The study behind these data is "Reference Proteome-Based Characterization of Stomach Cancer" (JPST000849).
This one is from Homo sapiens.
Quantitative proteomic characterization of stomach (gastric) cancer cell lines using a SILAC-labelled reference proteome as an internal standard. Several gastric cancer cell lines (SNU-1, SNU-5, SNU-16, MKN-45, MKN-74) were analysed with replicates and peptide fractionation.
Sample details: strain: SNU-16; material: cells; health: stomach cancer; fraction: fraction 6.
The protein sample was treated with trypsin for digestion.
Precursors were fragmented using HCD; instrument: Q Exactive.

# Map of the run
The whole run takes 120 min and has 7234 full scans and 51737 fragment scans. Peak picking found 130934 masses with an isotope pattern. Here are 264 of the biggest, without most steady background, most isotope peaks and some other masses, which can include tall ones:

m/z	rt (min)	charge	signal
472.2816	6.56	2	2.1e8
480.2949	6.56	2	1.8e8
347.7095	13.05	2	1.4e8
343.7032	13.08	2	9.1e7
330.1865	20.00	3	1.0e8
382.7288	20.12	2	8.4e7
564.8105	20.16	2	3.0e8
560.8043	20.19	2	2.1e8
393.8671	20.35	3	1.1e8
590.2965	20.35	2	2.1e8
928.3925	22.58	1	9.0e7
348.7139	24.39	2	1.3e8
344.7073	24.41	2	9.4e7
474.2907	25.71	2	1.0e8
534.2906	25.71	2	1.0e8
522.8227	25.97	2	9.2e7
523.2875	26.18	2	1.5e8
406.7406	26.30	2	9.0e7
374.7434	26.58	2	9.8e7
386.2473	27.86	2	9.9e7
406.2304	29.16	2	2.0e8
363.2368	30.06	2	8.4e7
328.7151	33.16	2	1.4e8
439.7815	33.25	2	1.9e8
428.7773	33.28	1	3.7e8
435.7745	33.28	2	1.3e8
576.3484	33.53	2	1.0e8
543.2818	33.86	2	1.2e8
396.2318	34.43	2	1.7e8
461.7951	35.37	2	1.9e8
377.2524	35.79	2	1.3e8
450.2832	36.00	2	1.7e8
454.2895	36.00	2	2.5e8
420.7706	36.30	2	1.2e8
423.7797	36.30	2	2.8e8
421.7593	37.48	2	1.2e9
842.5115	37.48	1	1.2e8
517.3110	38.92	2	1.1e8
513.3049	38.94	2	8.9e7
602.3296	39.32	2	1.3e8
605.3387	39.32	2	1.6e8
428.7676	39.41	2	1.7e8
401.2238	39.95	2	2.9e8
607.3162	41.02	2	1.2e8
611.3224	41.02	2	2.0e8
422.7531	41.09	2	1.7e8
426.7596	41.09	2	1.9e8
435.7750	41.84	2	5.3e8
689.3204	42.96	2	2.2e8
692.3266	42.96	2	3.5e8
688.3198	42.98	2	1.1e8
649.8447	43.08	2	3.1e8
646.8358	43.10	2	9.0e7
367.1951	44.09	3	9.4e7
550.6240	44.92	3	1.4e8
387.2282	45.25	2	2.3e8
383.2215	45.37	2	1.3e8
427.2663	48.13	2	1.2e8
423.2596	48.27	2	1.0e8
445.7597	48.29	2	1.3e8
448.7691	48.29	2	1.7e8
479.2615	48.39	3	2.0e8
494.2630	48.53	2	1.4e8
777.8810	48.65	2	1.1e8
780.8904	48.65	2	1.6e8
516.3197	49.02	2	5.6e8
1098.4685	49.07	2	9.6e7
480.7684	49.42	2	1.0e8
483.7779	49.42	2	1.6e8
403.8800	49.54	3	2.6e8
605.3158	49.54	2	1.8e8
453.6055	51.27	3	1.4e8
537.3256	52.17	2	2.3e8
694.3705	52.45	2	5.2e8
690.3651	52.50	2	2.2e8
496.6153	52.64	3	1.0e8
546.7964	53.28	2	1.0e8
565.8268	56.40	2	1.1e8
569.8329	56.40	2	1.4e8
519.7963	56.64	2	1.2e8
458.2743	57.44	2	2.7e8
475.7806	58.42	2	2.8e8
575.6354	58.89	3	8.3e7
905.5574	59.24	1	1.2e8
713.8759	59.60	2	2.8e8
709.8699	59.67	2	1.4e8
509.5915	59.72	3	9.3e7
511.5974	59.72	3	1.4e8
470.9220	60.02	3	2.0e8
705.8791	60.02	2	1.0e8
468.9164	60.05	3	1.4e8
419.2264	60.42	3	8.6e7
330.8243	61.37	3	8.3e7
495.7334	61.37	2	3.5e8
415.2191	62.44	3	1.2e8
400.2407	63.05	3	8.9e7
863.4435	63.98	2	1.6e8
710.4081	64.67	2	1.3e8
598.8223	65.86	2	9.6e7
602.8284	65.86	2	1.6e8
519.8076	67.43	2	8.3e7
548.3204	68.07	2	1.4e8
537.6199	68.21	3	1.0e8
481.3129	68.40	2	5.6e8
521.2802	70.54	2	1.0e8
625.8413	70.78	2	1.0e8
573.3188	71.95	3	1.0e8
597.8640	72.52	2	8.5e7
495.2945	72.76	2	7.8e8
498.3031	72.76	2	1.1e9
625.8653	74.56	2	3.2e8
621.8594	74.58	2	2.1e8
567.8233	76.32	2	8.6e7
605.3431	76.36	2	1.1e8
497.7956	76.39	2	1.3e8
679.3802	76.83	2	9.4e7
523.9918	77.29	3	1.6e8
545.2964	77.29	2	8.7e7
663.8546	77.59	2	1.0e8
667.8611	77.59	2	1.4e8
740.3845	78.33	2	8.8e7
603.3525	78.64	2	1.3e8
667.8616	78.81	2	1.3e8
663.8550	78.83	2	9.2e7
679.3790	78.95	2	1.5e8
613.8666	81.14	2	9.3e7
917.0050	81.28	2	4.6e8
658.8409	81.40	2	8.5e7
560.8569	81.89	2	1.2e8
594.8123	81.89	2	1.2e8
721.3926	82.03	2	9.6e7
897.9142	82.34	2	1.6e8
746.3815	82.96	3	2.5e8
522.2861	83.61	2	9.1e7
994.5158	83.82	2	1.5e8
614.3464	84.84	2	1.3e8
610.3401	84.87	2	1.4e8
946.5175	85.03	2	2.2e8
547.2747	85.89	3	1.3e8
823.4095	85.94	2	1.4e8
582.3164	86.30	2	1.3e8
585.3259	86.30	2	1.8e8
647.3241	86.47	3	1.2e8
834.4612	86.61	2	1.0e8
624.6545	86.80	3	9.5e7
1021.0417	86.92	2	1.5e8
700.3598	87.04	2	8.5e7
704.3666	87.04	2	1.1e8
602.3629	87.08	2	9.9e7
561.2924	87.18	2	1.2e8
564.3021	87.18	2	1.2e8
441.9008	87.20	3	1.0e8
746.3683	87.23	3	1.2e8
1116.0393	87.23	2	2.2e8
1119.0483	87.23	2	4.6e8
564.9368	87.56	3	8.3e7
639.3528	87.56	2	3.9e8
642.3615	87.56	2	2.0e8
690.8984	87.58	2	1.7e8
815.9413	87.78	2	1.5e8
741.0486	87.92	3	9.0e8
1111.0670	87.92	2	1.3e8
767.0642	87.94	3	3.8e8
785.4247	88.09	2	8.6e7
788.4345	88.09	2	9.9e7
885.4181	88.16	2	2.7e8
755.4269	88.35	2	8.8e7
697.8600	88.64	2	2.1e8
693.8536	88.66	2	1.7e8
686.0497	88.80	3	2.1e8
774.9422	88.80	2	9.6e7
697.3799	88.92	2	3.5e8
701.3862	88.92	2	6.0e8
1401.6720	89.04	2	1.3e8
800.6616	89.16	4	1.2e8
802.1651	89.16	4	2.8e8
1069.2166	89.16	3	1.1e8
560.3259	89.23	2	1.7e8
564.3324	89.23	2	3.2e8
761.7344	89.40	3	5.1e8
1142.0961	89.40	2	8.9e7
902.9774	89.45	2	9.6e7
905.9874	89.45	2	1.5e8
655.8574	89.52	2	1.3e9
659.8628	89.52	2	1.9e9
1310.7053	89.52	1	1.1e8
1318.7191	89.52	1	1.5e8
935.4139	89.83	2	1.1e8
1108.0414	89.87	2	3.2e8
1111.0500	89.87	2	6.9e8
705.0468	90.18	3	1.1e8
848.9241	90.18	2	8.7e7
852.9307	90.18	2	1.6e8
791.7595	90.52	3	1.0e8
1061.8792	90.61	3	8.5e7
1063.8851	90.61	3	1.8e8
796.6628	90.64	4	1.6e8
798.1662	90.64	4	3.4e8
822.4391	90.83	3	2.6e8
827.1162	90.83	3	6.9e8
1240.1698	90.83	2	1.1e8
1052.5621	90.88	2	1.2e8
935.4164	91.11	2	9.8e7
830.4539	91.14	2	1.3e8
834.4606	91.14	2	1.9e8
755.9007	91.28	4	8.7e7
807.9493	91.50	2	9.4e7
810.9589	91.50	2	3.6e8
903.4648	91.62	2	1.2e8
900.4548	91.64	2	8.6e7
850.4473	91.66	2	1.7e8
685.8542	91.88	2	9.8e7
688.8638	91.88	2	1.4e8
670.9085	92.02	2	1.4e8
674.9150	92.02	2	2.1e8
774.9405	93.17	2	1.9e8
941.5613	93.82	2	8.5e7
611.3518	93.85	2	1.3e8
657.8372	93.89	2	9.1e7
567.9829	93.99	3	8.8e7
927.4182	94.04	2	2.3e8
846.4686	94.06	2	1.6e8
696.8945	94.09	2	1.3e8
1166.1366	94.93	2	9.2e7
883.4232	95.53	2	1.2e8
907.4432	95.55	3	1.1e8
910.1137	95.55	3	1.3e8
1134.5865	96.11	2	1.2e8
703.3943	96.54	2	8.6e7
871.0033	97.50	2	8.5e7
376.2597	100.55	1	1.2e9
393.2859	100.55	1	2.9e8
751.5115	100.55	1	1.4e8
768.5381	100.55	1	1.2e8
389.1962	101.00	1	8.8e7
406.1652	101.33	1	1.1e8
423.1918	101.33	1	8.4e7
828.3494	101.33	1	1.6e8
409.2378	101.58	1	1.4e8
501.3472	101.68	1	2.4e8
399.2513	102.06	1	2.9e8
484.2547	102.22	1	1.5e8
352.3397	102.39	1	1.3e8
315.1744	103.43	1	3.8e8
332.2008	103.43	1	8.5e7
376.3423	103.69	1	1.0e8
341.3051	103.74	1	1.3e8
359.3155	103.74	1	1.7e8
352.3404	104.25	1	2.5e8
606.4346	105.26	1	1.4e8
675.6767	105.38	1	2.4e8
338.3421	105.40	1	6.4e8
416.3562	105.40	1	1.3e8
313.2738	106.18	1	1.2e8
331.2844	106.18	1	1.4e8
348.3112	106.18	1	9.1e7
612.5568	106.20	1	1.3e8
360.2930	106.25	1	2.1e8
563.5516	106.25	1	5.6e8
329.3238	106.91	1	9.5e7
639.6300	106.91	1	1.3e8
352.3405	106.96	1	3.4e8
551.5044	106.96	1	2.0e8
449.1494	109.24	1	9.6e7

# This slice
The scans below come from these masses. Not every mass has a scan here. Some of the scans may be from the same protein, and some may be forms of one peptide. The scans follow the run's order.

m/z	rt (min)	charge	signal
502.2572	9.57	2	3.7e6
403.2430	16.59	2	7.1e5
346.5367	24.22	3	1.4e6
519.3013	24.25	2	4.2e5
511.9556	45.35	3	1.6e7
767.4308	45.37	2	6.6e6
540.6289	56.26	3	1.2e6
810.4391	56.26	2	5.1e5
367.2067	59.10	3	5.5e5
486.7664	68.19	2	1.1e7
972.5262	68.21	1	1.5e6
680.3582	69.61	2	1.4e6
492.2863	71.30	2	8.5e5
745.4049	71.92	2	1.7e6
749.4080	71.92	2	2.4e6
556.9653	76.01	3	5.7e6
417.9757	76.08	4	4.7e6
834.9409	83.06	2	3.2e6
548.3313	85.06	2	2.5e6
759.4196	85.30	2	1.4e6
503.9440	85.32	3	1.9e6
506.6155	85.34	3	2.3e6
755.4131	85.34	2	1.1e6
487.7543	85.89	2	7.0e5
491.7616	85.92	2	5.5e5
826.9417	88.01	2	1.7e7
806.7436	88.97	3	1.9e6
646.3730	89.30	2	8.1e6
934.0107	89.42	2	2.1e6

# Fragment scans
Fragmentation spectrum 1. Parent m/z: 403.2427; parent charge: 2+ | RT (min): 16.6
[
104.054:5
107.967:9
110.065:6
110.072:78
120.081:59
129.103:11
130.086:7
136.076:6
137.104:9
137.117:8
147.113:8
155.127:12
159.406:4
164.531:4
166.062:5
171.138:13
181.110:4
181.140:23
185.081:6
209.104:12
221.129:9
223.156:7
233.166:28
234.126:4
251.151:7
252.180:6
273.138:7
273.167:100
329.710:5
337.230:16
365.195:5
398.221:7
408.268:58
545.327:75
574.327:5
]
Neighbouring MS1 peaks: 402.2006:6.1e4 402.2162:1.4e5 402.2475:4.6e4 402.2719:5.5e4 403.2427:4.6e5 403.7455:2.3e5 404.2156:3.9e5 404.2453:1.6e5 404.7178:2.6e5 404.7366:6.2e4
Assignments:
y1	181.140
y4	408.268
y5	545.327
y5^2+	273.167
y6^2+	329.710
b3	398.221
a2	233.166
int(IH-CO)	223.156
int(IH)	251.151
int(HGIG)	365.195
H immonium	110.072
F immonium	120.081
Peptide matches:
* FIHGIGR[+6.0201]: 0.95
Protein: O-phosphoseryl-tRNA(Sec) selenium transferase (SEPSECS, Q9HD40)

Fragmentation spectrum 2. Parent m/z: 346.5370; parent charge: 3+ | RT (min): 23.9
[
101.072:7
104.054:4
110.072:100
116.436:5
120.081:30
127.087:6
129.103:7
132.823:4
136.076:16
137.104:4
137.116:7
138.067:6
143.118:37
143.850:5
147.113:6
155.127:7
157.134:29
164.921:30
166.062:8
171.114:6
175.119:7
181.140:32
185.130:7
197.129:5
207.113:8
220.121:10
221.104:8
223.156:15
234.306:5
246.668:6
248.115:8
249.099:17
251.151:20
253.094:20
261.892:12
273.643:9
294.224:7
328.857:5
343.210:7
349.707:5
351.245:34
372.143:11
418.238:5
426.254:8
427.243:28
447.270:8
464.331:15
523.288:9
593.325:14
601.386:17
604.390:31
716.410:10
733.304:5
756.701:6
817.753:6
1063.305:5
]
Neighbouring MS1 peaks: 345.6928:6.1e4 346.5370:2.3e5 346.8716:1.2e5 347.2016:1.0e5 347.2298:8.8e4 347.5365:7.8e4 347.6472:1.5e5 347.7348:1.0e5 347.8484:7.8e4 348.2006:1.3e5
Assignments:
y1	181.140
y2	294.224
y3	351.245
y4	464.331
y5	601.386
y6	716.410
y7^2+	427.243
b2	185.130
y6-H2O^2+	349.707
y7-H2O^2+	418.238
a2	157.134
H immonium	110.072
Peptide matches:
* ALHDHLGLR[+6.0201]: 0.99
Protein: Long-chain fatty acid transport protein 2 (SLC27A2, O14975)

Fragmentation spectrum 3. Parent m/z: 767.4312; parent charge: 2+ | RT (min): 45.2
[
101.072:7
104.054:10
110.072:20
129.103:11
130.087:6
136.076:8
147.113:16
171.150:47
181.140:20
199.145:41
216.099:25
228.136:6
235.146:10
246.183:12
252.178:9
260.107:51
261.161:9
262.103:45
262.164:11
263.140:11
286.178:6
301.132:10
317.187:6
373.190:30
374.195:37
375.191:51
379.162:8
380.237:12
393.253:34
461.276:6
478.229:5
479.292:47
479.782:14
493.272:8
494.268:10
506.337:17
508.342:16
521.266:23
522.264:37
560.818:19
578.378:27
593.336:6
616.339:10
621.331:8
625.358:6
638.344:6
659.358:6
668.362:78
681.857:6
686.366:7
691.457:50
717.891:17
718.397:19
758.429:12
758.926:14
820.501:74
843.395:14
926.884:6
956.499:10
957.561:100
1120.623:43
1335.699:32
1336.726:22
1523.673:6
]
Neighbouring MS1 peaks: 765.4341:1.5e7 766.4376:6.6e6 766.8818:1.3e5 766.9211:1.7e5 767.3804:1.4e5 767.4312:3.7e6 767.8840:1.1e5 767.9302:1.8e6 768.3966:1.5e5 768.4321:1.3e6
Assignments:
y1	181.140
y2	252.178
y3	380.237
y5	578.378
y6	691.457
y7	820.501
y8	957.561
y8^2+	479.292
y9	1120.623
y9^2+	560.818
y11	1335.699
y11^2+	668.362
y12^2+	717.891
b2	199.145
b3	286.178
b7	843.395
b8	956.499
y2-NH3	235.146
y10-NH3^2+	616.339
y11-H2O^2+	659.358
a2	171.150
precursor-H2O^2+	758.429
precursor-NH3^2+	758.926
int(SQ)	216.099
int(VQ)	228.136
int(YH)	301.132
int(SQY)	379.162
int(VSQY)	478.229
Q immonium	101.072
H immonium	110.072
Y immonium	136.076
y12^2+ 13C	718.397
Peptide matches:
* VVSQYHELVVQAR[+6.0201]: 0.99
Protein: MICOS complex subunit MIC60 (IMMT, Q16891)

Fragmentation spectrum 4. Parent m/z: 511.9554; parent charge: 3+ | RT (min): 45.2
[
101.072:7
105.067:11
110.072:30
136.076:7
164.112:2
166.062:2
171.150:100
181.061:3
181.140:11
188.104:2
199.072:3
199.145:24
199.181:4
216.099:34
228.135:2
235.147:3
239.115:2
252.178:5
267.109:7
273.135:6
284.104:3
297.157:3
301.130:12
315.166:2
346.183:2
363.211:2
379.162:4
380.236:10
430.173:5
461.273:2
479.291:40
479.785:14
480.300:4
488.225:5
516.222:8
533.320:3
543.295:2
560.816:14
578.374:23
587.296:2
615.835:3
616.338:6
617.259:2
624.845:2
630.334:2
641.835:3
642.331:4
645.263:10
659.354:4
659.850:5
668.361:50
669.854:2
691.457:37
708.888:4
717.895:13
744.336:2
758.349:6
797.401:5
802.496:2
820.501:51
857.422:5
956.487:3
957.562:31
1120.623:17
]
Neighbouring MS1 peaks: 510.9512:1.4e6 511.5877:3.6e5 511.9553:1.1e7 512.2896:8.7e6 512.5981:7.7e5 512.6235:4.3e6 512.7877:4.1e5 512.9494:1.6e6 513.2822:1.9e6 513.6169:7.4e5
Same neutral mass as scan 3, in a different charge state and at about the same time. The peaks in common include scan 3's y5, y6, y7, y8, y9, y9^2+, y11^2+ and y12^2+.
Assignments:
y1	181.140
y2	252.178
y3	380.236
y5	578.374
y6	691.457
y7	820.501
y8	957.562
y9	1120.623
y9^2+	560.816
y10^2+	624.845
y11^2+	668.361
y12^2+	717.895
b2	199.145
b8	956.487
y1-NH3	164.112
y3-NH3	363.211
y7-H2O	802.496
y10-H2O^2+	615.835
y10-NH3^2+	616.338
y11-H2O^2+	659.354
y11-NH3^2+	659.850
y12-H2O^2+	708.888
a2	171.150
int(SQ-CO)	188.104
int(SQ)	216.099
int(VQ)	228.135
int(HE-CO)	239.115
int(HE)	267.109
int(YH-CO)	273.135
int(VSQ-H2O)	297.157
int(YH)	301.130
int(VSQ)	315.166
int(SQY)	379.162
int(YHE)	430.173
int(SQYH)	516.222
Q immonium	101.072
H immonium	110.072
Y immonium	136.076
Peptide matches:
* VVSQYHELVVQAR[+6.0201]: 0.99
Protein: MICOS complex subunit MIC60 (IMMT, Q16891)

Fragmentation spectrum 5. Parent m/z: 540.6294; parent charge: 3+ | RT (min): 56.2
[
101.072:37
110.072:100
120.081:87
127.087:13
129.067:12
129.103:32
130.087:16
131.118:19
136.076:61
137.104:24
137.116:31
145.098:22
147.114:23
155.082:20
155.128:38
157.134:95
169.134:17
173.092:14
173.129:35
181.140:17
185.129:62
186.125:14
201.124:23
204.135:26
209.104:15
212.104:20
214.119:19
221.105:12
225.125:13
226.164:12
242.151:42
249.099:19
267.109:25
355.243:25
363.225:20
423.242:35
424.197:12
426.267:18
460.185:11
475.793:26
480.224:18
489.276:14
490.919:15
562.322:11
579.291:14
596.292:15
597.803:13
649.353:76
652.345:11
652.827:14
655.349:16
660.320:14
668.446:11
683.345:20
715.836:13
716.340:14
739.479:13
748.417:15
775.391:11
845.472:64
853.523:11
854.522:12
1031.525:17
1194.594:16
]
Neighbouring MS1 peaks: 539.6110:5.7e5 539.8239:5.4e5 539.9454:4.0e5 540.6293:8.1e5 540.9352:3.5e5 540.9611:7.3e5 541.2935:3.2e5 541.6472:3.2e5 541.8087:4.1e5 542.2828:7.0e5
Assignments:
y1	147.114
y7	845.472
y7^2+	423.242
y9	1031.525
y10	1194.594
y10^2+	597.803
b4	426.267
b7	775.391
y1-H2O	129.103
y1-NH3	130.087
Q immonium	101.072
Y immonium	136.076
Peptide matches:
* VVQVYADTQEINLK: 0.85
Protein: E3 ubiquitin-protein ligase TRIM33 (TRIM33, Q9UPN9)

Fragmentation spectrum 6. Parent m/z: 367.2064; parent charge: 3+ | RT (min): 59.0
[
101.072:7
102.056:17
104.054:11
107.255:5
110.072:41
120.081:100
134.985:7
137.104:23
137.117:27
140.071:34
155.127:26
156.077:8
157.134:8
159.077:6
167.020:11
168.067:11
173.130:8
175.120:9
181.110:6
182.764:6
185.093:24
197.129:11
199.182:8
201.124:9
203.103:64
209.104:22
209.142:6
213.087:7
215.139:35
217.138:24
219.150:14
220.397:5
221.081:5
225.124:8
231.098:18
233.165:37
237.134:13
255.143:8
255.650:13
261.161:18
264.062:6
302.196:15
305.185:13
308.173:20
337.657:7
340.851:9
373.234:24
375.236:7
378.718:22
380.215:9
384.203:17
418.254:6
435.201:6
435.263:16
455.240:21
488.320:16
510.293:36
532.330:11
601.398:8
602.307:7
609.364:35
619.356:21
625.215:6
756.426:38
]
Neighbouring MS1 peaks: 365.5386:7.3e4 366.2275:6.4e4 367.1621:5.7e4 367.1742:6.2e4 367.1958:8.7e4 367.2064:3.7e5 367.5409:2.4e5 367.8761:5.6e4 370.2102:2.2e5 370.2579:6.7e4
Assignments:
y1	155.127
y2	302.196
y3	373.234
y4	510.293
y4^2+	255.650
y5	609.364
y5^2+	305.185
y6	756.426
y6^2+	378.718
y7^2+	435.263
b2	231.098
y1-H2O	137.117
b2-H2O	213.087
a2	203.103
int(HA-CO)	181.110
int(HA)	209.104
int(VH-CO)	209.142
int(LF-CO)	233.165
int(VH)	237.134
int(LF)	261.161
int(VHA)	308.173
int(FVH)	384.203
int(FVHA)	455.240
E immonium	102.056
H immonium	110.072
F immonium	120.081
Peptide matches:
* TELFVHAFK[+8.0142]: 0.99
Protein: Inositol polyphosphate 4-phosphatase type II (INPP4B, O15327)

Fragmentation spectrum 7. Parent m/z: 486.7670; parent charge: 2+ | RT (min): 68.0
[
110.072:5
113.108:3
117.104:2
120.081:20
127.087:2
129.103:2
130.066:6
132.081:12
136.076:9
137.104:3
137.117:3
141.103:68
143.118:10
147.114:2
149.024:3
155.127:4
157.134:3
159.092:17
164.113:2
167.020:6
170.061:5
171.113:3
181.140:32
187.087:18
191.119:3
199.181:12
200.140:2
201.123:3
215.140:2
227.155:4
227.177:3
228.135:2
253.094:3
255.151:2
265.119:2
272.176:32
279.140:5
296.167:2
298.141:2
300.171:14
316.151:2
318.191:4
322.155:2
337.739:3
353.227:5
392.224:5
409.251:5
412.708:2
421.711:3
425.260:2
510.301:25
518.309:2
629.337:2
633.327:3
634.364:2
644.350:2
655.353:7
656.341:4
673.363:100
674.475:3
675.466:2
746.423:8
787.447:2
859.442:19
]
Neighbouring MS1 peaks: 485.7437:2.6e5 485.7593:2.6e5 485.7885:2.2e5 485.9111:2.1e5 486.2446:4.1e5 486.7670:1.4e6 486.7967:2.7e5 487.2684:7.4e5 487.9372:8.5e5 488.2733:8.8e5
Assignments:
y1	181.140
y2	296.167
y3	409.251
y4	510.301
y5	673.363
y6	859.442
b2	300.171
y1-NH3	164.113
y2-NH3	279.140
y3-NH3	392.224
y5-H2O	655.353
y5-NH3	656.341
y6-NH3^2+	421.711
a2	272.176
int(TL)	215.140
int(YT)	265.119
Y immonium	136.076
W immonium	159.092
Peptide matches:
* LWYTLDR[+6.0201]: 0.99
Protein: NADH-cytochrome b5 reductase 3 (CYB5R3, P00387) (or a close relative)

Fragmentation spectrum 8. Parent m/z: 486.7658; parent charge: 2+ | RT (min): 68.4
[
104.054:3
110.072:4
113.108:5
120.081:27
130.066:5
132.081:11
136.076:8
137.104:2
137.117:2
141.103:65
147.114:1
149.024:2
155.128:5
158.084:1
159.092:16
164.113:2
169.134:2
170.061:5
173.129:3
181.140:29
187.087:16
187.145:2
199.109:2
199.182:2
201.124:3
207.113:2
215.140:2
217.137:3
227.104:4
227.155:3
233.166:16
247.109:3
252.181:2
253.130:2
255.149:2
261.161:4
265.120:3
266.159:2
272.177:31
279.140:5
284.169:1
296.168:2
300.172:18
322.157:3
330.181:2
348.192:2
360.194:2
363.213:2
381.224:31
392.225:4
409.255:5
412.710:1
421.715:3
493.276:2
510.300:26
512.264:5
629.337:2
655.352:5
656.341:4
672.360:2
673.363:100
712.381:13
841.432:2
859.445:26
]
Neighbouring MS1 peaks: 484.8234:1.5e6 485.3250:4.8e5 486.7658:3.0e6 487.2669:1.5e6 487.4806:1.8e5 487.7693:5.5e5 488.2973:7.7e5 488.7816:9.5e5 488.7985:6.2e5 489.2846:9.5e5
Same precursor as scan 7 and at about the same time. The peaks in common include that scan's b2, y1, y2, y3, y4, y5 and y6.
Assignments:
y1	181.140
y2	296.168
y3	409.255
y4	510.300
y5	673.363
y6	859.445
b2	300.172
y1-NH3	164.113
y2-NH3	279.140
y3-NH3	392.225
y4-NH3	493.276
y5-H2O	655.352
y5-NH3	656.341
y6-H2O	841.432
y6-NH3^2+	421.715
a2	272.177
int(TL-CO)	187.145
int(TL)	215.140
int(YT-H2O)	247.109
int(YT)	265.120
Y immonium	136.076
W immonium	159.092
Peptide matches:
* LWYTLDR[+6.0201]: 0.99
Protein: NADH-cytochrome b5 reductase 3 (CYB5R3, P00387) (or a close relative)

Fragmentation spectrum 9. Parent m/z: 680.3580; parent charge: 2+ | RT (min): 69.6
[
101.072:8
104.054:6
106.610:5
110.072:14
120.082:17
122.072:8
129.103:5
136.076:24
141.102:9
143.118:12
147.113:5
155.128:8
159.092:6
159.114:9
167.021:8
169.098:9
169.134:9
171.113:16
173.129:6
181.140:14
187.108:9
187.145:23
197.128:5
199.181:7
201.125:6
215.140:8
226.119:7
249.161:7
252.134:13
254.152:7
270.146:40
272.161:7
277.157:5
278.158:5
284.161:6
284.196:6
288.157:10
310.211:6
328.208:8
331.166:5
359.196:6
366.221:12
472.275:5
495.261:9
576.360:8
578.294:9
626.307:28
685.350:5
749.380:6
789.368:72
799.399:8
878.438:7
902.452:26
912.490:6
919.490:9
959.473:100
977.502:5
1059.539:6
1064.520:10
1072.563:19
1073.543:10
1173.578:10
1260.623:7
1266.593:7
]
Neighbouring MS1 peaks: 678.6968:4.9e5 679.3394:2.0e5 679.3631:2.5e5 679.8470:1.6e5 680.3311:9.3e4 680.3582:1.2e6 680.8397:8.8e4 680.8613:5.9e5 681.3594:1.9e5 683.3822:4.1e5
Assignments:
y1	181.140
y3	366.221
y4	495.261
y5	626.307
y6	789.368
y7	902.452
y8	959.473
y9	1072.563
b2	187.108
b3	288.157
y2-NH3	278.158
b2-H2O	169.098
b3-H2O	270.146
a2	159.114
int(LG-CO)	143.118
int(LG)	171.113
int(TL-CO)	187.145
int(TL-H2O)	197.128
int(TL)	215.140
int(LY-CO)	249.161
int(TLG-H2O)	254.152
int(TLG)	272.161
int(LY)	277.157
int(LGL)	284.196
int(STLG)	359.196
M immonium	104.054
Y immonium	136.076
Peptide matches:
* VSTLGLYMEANR[+6.0201]: 0.99
Protein: Translation initiation factor eIF2B subunit gamma (EIF2B3, Q9NR50)

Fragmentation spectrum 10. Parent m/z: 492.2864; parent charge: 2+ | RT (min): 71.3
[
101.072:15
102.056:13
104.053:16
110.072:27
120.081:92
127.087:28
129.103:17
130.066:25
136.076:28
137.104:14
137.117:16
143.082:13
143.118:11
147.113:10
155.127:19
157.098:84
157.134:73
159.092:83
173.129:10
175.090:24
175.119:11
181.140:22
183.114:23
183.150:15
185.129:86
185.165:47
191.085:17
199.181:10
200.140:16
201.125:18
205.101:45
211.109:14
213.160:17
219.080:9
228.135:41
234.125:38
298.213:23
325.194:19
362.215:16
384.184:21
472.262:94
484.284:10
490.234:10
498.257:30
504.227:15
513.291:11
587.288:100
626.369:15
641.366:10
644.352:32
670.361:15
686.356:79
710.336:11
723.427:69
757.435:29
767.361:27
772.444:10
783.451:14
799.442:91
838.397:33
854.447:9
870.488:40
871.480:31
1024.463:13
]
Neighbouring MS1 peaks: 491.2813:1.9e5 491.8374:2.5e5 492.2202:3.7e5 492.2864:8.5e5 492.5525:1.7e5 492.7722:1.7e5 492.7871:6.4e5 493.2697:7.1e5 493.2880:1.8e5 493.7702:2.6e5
Assignments:
y1	181.140
y3	325.194
y4	472.262
y5	587.288
y6	686.356
y7	799.442
b2	185.129
b3	298.213
b6-H2O	641.366
a2	157.134
F immonium	120.081
Peptide matches:
* LALVDFGSR[+6.0201]: 0.99
Protein: Glutamyl-tRNA(Gln) amidotransferase subunit C, mitochondrial (GATC, O43716)

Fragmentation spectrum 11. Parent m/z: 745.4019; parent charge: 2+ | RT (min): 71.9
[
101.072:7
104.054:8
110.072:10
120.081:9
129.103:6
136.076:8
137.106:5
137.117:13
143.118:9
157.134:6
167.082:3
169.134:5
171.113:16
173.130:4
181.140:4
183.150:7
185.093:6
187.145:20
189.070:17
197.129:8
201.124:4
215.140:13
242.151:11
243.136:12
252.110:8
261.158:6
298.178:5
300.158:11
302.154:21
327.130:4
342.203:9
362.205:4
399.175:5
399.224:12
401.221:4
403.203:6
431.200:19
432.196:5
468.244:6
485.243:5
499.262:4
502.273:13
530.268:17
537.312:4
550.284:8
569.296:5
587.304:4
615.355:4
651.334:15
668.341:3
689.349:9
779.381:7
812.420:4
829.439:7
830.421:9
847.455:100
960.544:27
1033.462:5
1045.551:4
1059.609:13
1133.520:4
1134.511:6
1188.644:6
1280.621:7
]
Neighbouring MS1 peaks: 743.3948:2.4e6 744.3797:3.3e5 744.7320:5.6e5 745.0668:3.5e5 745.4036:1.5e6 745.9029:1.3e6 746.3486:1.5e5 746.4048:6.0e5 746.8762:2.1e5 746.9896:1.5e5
Assignments:
y2	261.158
y3	362.205
y5	550.284
y6	651.334
y8	847.455
y9	960.544
y10	1059.609
y11	1188.644
b2	189.070
b3	302.154
b4	431.200
b5	530.268
y1-H2O	129.103
y8-H2O	829.439
y8-NH3	830.421
a4	403.203
a5	502.273
int(GL-CO)	143.118
int(PV-CO)	169.134
int(GL)	171.113
int(VT-CO)	173.130
int(PV)	197.129
int(VT)	201.124
int(LE-CO)	215.140
int(LE)	243.136
int(PVT)	298.178
int(GLE)	300.158
int(LEV)	342.203
int(GLEV)	399.224
int(PVTSTT)	587.304
M immonium	104.054
Peptide matches:
* MGLEVIPVTSTTNK: 0.99
Protein: Pre-mRNA 3'-end-processing factor FIP1 (FIP1L1, Q6UN15)

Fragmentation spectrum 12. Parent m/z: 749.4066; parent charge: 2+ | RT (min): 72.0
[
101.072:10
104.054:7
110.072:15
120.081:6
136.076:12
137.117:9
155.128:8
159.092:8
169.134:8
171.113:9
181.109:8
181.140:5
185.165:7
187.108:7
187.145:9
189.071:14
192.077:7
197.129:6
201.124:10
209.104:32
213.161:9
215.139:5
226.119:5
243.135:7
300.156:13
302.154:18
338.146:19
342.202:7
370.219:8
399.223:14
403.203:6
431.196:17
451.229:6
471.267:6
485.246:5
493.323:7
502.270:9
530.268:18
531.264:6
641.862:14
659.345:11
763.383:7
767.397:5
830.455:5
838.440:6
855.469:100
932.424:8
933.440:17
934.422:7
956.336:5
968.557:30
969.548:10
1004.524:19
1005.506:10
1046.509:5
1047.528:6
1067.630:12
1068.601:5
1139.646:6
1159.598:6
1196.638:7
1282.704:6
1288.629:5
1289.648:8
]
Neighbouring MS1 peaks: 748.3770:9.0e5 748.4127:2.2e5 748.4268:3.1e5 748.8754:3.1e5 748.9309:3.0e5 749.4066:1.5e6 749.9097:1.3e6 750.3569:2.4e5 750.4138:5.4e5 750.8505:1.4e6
Relative to scan 11, this peptide measures about 8.01 Da heavier. Recurring here: that scan's b2, b3, b4 and b5. Shifted by that mass: that scan's y3 to 370.219, y6 to 659.345, y8 to 855.469, y9 to 968.557, y10 to 1067.630.
Assignments:
y1	155.128
y3	370.219
y4	471.267
y6	659.345
y8	855.469
y9	968.557
y10	1067.630
b2	189.071
b3	302.154
b4	431.196
b5	530.268
y1-H2O	137.117
y8-NH3	838.440
a4	403.203
a5	502.270
int(GLE)	300.156
int(LEV)	342.202
int(GLEV)	399.223
M immonium	104.054
Peptide matches:
* MGLEVIPVTSTTNK[+8.0142]: 0.99
Protein: Pre-mRNA 3'-end-processing factor FIP1 (FIP1L1, Q6UN15)

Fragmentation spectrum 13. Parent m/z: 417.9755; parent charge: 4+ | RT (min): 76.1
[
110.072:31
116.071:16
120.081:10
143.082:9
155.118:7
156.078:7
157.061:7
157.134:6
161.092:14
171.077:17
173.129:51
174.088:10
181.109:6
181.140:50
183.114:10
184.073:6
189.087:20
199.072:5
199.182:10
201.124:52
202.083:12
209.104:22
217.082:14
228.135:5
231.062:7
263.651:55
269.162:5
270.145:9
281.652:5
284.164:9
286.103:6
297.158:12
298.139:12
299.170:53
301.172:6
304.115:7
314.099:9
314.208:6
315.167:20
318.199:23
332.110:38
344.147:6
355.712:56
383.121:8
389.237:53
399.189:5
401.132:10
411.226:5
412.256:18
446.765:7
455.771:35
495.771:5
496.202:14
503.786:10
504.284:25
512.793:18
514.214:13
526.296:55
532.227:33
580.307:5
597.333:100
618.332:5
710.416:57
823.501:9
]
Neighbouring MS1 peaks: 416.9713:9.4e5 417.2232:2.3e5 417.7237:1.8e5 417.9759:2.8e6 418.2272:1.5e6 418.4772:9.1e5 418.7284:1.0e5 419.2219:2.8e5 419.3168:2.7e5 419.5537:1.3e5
Assignments:
y1	181.140
y2	318.199
y3	389.237
y4	526.296
y4^2+	263.651
y5	597.333
y5^2+	299.170
y6	710.416
y6^2+	355.712
y7	823.501
y7^2+	412.256
y8^2+	455.771
y9^2+	512.793
b2	201.124
b5	532.227
y2-NH3	301.172
y5-NH3	580.307
y8-H2O^2+	446.765
y9-H2O^2+	503.786
y9-NH3^2+	504.284
y11-NH3^2+	618.332
b2-H2O	183.114
b3-H2O	284.164
b4-H2O	399.189
b5-H2O	514.214
a2	173.129
int(ST-CO)	161.092
int(ST-H2O)	171.077
int(NS-CO)	174.088
int(AH-CO)	181.109
int(NS-H2O)	184.073
int(ST)	189.087
int(TD-H2O)	199.072
int(NS)	202.083
int(AH)	209.104
int(TD)	217.082
int(LN)	228.135
int(DD)	231.062
int(STD-H2O)	286.103
int(LNS-H2O)	297.158
int(STD)	304.115
int(TDD-H2O)	314.099
int(SLI)	314.208
int(LNS)	315.167
int(TDD)	332.110
int(DDL)	344.147
H immonium	110.072
Peptide matches:
* LSTDDLNSLIAHAHR[+6.0201]: 0.99
Protein: MICOS complex subunit MIC60 (IMMT, Q16891)

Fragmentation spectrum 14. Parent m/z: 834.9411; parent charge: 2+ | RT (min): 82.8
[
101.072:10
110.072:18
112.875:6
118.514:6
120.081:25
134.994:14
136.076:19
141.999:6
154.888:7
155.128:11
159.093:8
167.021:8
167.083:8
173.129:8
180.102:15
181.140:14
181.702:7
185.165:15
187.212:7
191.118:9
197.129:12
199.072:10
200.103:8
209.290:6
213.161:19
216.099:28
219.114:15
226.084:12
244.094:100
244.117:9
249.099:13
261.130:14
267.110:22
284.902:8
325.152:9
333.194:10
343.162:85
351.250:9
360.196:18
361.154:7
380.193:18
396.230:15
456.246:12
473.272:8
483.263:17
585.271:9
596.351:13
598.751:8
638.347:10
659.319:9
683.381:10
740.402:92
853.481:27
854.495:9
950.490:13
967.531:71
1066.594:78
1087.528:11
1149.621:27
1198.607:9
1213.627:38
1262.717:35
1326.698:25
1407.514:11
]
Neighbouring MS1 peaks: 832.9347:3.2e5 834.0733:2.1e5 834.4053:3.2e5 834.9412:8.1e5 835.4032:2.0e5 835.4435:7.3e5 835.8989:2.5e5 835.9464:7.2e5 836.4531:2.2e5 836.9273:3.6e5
Assignments:
y1	181.140
y4	396.230
y5	483.263
y6	596.351
y7	683.381
y8	740.402
y9	853.481
y10	967.531
y11	1066.594
y12	1213.627
b2	244.094
b3	343.162
b4	456.246
y10-NH3	950.490
y13-CH4SO	1262.717
b2-H2O	226.084
b3-H2O	325.152
b5-H2O	585.271
a2	216.099
int(VL-CO)	185.165
int(VL)	213.161
int(LM[+15.9949])	261.130
int(VLM[+15.9949])	360.196
int(M[+15.9949]VN)	361.154
Peptide matches:
* NEVLM[+15.9949]VNIGSLSTGGR[+6.0201]: 0.99
Protein: Eukaryotic translation initiation factor 2 subunit 3B (EIF2S3B, Q2VIR3) (or a close relative)

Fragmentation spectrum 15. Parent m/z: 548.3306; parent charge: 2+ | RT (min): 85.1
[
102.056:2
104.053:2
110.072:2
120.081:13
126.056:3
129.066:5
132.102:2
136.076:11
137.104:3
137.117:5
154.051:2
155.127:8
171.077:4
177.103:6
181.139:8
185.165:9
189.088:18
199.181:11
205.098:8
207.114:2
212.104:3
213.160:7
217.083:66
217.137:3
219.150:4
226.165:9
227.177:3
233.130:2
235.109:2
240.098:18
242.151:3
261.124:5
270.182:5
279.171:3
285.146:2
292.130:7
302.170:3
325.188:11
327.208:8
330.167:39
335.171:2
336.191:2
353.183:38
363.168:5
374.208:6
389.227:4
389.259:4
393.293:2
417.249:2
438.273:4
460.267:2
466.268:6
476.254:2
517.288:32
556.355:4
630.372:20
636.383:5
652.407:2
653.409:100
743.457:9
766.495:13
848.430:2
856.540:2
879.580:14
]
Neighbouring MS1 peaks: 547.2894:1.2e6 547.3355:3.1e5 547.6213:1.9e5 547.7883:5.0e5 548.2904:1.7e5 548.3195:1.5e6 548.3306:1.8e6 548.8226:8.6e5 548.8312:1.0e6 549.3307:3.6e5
Assignments:
y1	181.139
y3	393.293
y4	556.355
y5	653.409
y5^2+	327.208
y6	766.495
y7	879.580
b2	217.083
b3	330.167
y5-NH3	636.383
a2	189.088
a3	302.170
int(LV-CO)	185.165
int(LI-CO)	199.181
int(LV)	213.160
int(LI)	227.177
int(PY-CO)	233.130
int(PY)	261.124
int(IPY)	374.208
E immonium	102.056
Y immonium	136.076
Peptide matches:
* SELIPYLVR[+6.0201]: 0.99
Protein: Translation initiation factor eIF2B subunit gamma (EIF2B3, Q9NR50)

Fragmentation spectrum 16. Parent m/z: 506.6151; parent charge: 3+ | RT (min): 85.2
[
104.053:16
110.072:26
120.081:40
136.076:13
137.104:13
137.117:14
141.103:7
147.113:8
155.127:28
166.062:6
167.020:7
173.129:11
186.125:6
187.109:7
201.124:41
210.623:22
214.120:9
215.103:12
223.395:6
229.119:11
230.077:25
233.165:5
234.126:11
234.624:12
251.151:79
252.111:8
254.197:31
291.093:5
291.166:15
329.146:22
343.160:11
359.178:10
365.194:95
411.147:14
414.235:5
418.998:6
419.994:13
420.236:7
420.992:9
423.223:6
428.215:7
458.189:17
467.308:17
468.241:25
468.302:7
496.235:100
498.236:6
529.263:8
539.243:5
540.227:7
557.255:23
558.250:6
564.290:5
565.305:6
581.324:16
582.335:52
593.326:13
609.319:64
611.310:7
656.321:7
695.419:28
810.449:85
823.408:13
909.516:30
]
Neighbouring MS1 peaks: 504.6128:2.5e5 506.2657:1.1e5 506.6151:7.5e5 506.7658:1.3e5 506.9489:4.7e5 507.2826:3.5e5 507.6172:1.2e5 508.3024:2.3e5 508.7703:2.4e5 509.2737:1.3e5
Assignments:
y1	155.127
y2	254.197
y4	467.308
y5	582.335
y6	695.419
y7	810.449
y8	909.516
b2	251.151
b3	365.194
b4	496.235
b5	609.319
b7	823.408
y1-H2O	137.117
y5-NH3	565.305
a4	468.241
a5	581.324
int(NV-CO)	186.125
int(VD-CO)	187.109
int(DL-CO)	201.124
int(NV)	214.120
int(VD)	215.103
int(DL)	229.119
int(DN)	230.077
int(HN)	252.111
int(DNV)	329.146
int(LDN)	343.160
int(NMI)	359.178
int(DNVV)	428.215
int(DLDN)	458.189
M immonium	104.053
H immonium	110.072
Peptide matches:
* LHNMIVDLDNVVK[+8.0142]: 0.99
Protein: MICOS complex subunit MIC60 (IMMT, Q16891)

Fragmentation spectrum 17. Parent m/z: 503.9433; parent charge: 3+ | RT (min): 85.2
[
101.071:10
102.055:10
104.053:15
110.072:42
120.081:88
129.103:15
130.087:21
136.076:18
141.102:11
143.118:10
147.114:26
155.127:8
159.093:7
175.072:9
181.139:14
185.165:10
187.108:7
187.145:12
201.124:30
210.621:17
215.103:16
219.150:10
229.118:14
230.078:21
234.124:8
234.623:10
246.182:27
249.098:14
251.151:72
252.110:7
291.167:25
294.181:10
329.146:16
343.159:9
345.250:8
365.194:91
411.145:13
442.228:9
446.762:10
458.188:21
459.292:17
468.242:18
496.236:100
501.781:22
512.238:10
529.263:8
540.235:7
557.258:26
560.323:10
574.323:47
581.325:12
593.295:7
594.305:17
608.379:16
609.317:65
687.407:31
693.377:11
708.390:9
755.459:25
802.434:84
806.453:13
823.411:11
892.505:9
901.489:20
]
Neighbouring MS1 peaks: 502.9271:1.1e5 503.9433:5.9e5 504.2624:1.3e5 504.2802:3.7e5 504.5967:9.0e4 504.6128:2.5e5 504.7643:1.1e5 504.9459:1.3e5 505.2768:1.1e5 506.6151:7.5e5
Compared with scan 16, the neutral mass is about 8.02 Da lighter. Shared peaks include scan 16's b2, b3, b4, b5 and b7. Shifted by that mass: scan 16's y1 to 147.114, y2 to 246.182, y4 to 459.292, y5 to 574.323, y6 to 687.407.
Assignments:
y1	147.114
y2	246.182
y3	345.250
y4	459.292
y5	574.323
y6	687.407
y7	802.434
y8	901.489
b2	251.151
b3	365.194
b4	496.236
b5	609.317
b6	708.390
b7	823.411
y1-H2O	129.103
y1-NH3	130.087
a4	468.242
a5	581.325
int(VD-CO)	187.108
int(DL-CO)	201.124
int(VD)	215.103
int(DL)	229.118
int(DN)	230.078
int(HN)	252.110
int(DNV)	329.146
int(LDN)	343.159
int(LDNV)	442.228
int(DLDN)	458.188
M immonium	104.053
H immonium	110.072
Peptide matches:
* LHNMIVDLDNVVK: 0.99
Protein: MICOS complex subunit MIC60 (IMMT, Q16891)
Further peaks fit a co-eluting peptide: SDLVNWFK, 2+, precursor 504.76. Ions: y2 294.181, b5 529.263, y4 594.305, y5 693.377, y6 806.453

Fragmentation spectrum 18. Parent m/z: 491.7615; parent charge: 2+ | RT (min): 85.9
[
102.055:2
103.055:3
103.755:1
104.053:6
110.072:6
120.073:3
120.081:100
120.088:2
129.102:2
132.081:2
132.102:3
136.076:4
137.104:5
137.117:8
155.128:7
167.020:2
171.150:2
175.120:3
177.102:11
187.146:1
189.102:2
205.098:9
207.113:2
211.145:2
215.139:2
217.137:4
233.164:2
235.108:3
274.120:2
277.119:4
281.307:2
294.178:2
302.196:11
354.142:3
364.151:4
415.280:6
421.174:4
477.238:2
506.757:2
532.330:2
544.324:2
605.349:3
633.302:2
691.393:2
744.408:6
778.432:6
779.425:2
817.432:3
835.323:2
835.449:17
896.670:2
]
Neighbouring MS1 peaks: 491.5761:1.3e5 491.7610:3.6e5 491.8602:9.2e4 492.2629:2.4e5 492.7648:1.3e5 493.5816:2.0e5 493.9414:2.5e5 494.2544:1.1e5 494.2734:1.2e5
Assignments:
y1	155.128
y2	302.196
y3	415.280
y4	544.324
y5	691.393
y6	778.432
y7	835.449
b2	205.098
y1-H2O	137.117
y7-H2O	817.432
b3-H2O	274.120
a2	177.102
int(SF-CO)	207.113
int(SF)	235.108
int(FE)	277.119
int(SFE)	364.151
int(GSFE)	421.174
int(SFEI)	477.238
E immonium	102.055
F immonium	120.081
Peptide matches:
* FGSFEIFK[+8.0142]: 0.99
Protein: Protein adenylyltransferase SelO, mitochondrial (SELENOO, Q9BVL4)

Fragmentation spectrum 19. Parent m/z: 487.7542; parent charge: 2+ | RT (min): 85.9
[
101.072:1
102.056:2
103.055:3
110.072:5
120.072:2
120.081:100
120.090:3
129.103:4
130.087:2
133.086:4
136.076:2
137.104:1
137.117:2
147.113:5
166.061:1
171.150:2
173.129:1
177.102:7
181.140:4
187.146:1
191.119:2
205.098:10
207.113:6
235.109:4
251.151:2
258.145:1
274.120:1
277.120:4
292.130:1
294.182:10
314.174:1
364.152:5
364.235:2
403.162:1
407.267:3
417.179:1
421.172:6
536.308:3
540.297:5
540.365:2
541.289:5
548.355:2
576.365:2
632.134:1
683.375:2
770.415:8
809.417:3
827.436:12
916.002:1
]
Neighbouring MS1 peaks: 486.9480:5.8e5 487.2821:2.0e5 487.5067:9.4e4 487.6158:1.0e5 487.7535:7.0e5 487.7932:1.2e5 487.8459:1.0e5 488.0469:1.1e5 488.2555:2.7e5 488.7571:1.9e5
Relative to scan 18, this peptide measures about 8.01 Da lighter. Recurring here: scan 18's b2. Moved by the same mass: that scan's y1 to 147.113, y2 to 294.182, y3 to 407.267, y4 to 536.308, y5 to 683.375.
Assignments:
y1	147.113
y2	294.182
y3	407.267
y4	536.308
y5	683.375
y6	770.415
y7	827.436
b2	205.098
b3	292.130
y1-H2O	129.103
y1-NH3	130.087
y7-H2O	809.417
b3-H2O	274.120
a2	177.102
int(SF-CO)	207.113
int(SF)	235.109
int(FE)	277.120
int(SFE)	364.152
int(GSFE)	421.172
E immonium	102.056
F immonium	120.081
Peptide matches:
* FGSFEIFK: 0.99
Protein: Protein adenylyltransferase SelO, mitochondrial (SELENOO, Q9BVL4)

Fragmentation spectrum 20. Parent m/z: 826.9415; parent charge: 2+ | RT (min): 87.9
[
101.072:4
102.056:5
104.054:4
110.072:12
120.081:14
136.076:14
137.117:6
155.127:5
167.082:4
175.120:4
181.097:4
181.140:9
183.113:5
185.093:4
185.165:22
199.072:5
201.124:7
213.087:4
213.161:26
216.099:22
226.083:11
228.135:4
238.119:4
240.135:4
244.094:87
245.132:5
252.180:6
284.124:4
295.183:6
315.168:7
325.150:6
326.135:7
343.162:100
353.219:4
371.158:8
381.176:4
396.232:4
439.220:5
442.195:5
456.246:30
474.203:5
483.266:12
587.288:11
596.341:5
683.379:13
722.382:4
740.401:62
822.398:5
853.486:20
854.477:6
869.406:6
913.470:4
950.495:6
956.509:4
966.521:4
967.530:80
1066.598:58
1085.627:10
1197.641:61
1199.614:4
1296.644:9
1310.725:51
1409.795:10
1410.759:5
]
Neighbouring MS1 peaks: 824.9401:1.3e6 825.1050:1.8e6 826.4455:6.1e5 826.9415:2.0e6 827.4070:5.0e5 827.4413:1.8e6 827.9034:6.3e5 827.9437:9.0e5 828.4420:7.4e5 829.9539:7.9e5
Against scan 14, this peptide measures about 16.00 Da lighter. Recurring here: that scan's y1, y4, y5, y7, y8, y9, y10 and y11. Shifted by that mass: scan 14's y12 to 1197.641.
Assignments:
y1	181.140
y3	295.183
y4	396.232
y5	483.266
y7	683.379
y8	740.401
y9	853.486
y10	967.530
y11	1066.598
y12	1197.641
y13	1310.725
y14	1409.795
b2	244.094
b3	343.162
b4	456.246
b5	587.288
y10-NH3	950.495
b2-H2O	226.083
b3-H2O	325.150
b3-NH3	326.135
b4-NH3	439.220
a2	216.099
a3	315.168
int(SL-H2O)	183.113
int(VL-CO)	185.165
int(SL)	201.124
int(VL)	213.161
int(NI)	228.135
int(LM)	245.132
E immonium	102.056
M immonium	104.054
Peptide matches:
* NEVLMVNIGSLSTGGR[+6.0201]: 0.99
Protein: Eukaryotic translation initiation factor 2 subunit 3B (EIF2S3B, Q2VIR3) (or a close relative)

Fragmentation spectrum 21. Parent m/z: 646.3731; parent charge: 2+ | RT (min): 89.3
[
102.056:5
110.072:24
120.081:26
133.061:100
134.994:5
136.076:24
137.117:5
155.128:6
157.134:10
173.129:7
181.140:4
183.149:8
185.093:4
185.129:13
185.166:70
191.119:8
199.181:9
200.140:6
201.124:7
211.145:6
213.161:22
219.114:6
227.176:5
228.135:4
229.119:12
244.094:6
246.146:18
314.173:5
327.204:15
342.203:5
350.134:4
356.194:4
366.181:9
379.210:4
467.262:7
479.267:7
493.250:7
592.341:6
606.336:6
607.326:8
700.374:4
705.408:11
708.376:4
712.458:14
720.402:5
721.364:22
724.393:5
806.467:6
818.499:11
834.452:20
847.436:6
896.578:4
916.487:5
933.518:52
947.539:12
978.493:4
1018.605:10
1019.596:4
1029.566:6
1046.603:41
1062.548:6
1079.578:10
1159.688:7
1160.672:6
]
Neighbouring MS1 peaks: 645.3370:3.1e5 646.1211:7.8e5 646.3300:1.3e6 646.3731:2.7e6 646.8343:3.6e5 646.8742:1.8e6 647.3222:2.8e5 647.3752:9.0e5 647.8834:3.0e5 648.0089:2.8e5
Assignments:
y1	133.061
y2	246.146
b2	213.161
b3	327.204
b6	705.408
b7	818.499
b8	933.518
b8^2+	467.262
b9	1046.603
b10	1159.688
y2-H2O	228.135
y2-NH3	229.119
y3-NH3	342.203
y7-H2O	834.452
y8-H2O	947.539
b8-NH3	916.487
a2	185.166
a9	1018.605
int(LL-CO)	199.181
int(LL)	227.176
int(NLQ)	356.194
int(HLD)	366.181
int(LQH)	379.210
int(NLQH)	493.250
H immonium	110.072
Peptide matches:
* LVNLQHLDLLN: 0.99
Protein: Leucine-rich repeat-containing protein 59 (LRRC59, Q96AG4)

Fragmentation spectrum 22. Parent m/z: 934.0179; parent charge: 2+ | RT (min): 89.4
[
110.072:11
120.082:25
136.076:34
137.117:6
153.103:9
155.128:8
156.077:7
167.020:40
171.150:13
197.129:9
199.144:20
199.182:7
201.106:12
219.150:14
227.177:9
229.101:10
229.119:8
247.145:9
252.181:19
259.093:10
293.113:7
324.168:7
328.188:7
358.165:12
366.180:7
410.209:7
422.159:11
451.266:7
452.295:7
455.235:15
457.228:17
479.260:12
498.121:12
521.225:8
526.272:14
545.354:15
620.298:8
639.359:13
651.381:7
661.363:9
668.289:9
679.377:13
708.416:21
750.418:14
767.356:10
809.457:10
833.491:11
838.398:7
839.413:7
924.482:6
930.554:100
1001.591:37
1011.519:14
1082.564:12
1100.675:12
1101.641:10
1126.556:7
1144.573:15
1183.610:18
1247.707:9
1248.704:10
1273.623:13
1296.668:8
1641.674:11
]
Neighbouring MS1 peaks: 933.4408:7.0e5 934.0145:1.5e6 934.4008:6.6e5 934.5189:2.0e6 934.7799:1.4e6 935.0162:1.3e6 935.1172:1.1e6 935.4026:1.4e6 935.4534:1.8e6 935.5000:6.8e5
Assignments:
y1	155.128
y2	252.181
y4	452.295
y8	833.491
y9	930.554
y10	1001.591
y11	1100.675
y12	1247.707
b2	199.144
b3	328.188
b4	457.228
b5	620.298
b6	767.356
y1-H2O	137.117
a2	171.150
int(VEE)	358.165
int(PPGN)	366.180
int(YFV)	410.209
int(EEY)	422.159
int(PPGNI)	479.260
int(VEEY)	521.225
F immonium	120.082
Y immonium	136.076
y12 13C	1248.704
Peptide matches:
* VVEEYFVAPPGNISLPK[+8.0142]: 0.90
Protein: Glutamyl-tRNA(Gln) amidotransferase subunit C, mitochondrial (GATC, O43716)

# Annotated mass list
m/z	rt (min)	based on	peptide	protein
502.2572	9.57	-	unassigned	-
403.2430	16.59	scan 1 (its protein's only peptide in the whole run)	FIHGIGR[+6.0201]	SEPSECS (rests on one peptide)
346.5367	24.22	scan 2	ALHDHLGLR[+6.0201]	SLC27A2
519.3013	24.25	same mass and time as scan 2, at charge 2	ALHDHLGLR[+6.0201]	SLC27A2
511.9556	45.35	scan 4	VVSQYHELVVQAR[+6.0201]	IMMT
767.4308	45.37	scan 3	VVSQYHELVVQAR[+6.0201]	IMMT
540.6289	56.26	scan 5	VVQVYADTQEINLK	TRIM33
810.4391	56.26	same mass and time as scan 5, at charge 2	VVQVYADTQEINLK	TRIM33
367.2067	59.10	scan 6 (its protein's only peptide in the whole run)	TELFVHAFK[+8.0142]	INPP4B (rests on one peptide)
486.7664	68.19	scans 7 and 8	LWYTLDR[+6.0201]	CYB5R3 (or a close relative)
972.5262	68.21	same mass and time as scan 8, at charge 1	LWYTLDR[+6.0201]	CYB5R3 (or a close relative)
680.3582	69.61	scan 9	VSTLGLYMEANR[+6.0201]	EIF2B3
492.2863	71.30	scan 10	LALVDFGSR[+6.0201]	GATC
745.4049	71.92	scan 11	MGLEVIPVTSTTNK	FIP1L1
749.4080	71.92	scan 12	MGLEVIPVTSTTNK[+8.0142]	FIP1L1
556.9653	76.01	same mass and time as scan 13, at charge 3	LSTDDLNSLIAHAHR[+6.0201]	IMMT
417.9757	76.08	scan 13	LSTDDLNSLIAHAHR[+6.0201]	IMMT
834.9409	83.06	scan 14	NEVLM[+15.9949]VNIGSLSTGGR[+6.0201]	EIF2S3B (or a close relative)
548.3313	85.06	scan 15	SELIPYLVR[+6.0201]	EIF2B3
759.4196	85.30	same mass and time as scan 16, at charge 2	LHNMIVDLDNVVK[+8.0142]	IMMT
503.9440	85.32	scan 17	LHNMIVDLDNVVK	IMMT
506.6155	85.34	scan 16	LHNMIVDLDNVVK[+8.0142]	IMMT
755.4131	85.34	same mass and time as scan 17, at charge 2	LHNMIVDLDNVVK	IMMT
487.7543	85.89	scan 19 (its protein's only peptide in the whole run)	FGSFEIFK	SELENOO (rests on one peptide)
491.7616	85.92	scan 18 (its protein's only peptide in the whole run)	FGSFEIFK[+8.0142]	SELENOO (rests on one peptide)
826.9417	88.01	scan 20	NEVLMVNIGSLSTGGR[+6.0201]	EIF2S3B (or a close relative)
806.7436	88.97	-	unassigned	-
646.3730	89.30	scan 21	LVNLQHLDLLN	LRRC59
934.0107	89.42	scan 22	VVEEYFVAPPGNISLPK[+8.0142]	GATC

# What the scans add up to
- Scans 3, 4, 13, 16 and 17: 3 peptides of MICOS complex subunit MIC60 (IMMT, Q16891). These scans cover residues 331-343, 354-366 and 396-410 of its 758 residues.
- Scans 9 and 15: 2 peptides of Translation initiation factor eIF2B subunit gamma (EIF2B3, Q9NR50). These scans cover residues 226-234 and 313-324 of its 452 residues.
- Scans 10 and 22: 2 peptides of Glutamyl-tRNA(Gln) amidotransferase subunit C, mitochondrial (GATC, O43716). These scans cover residues 43-51 and 110-126 of its 136 residues.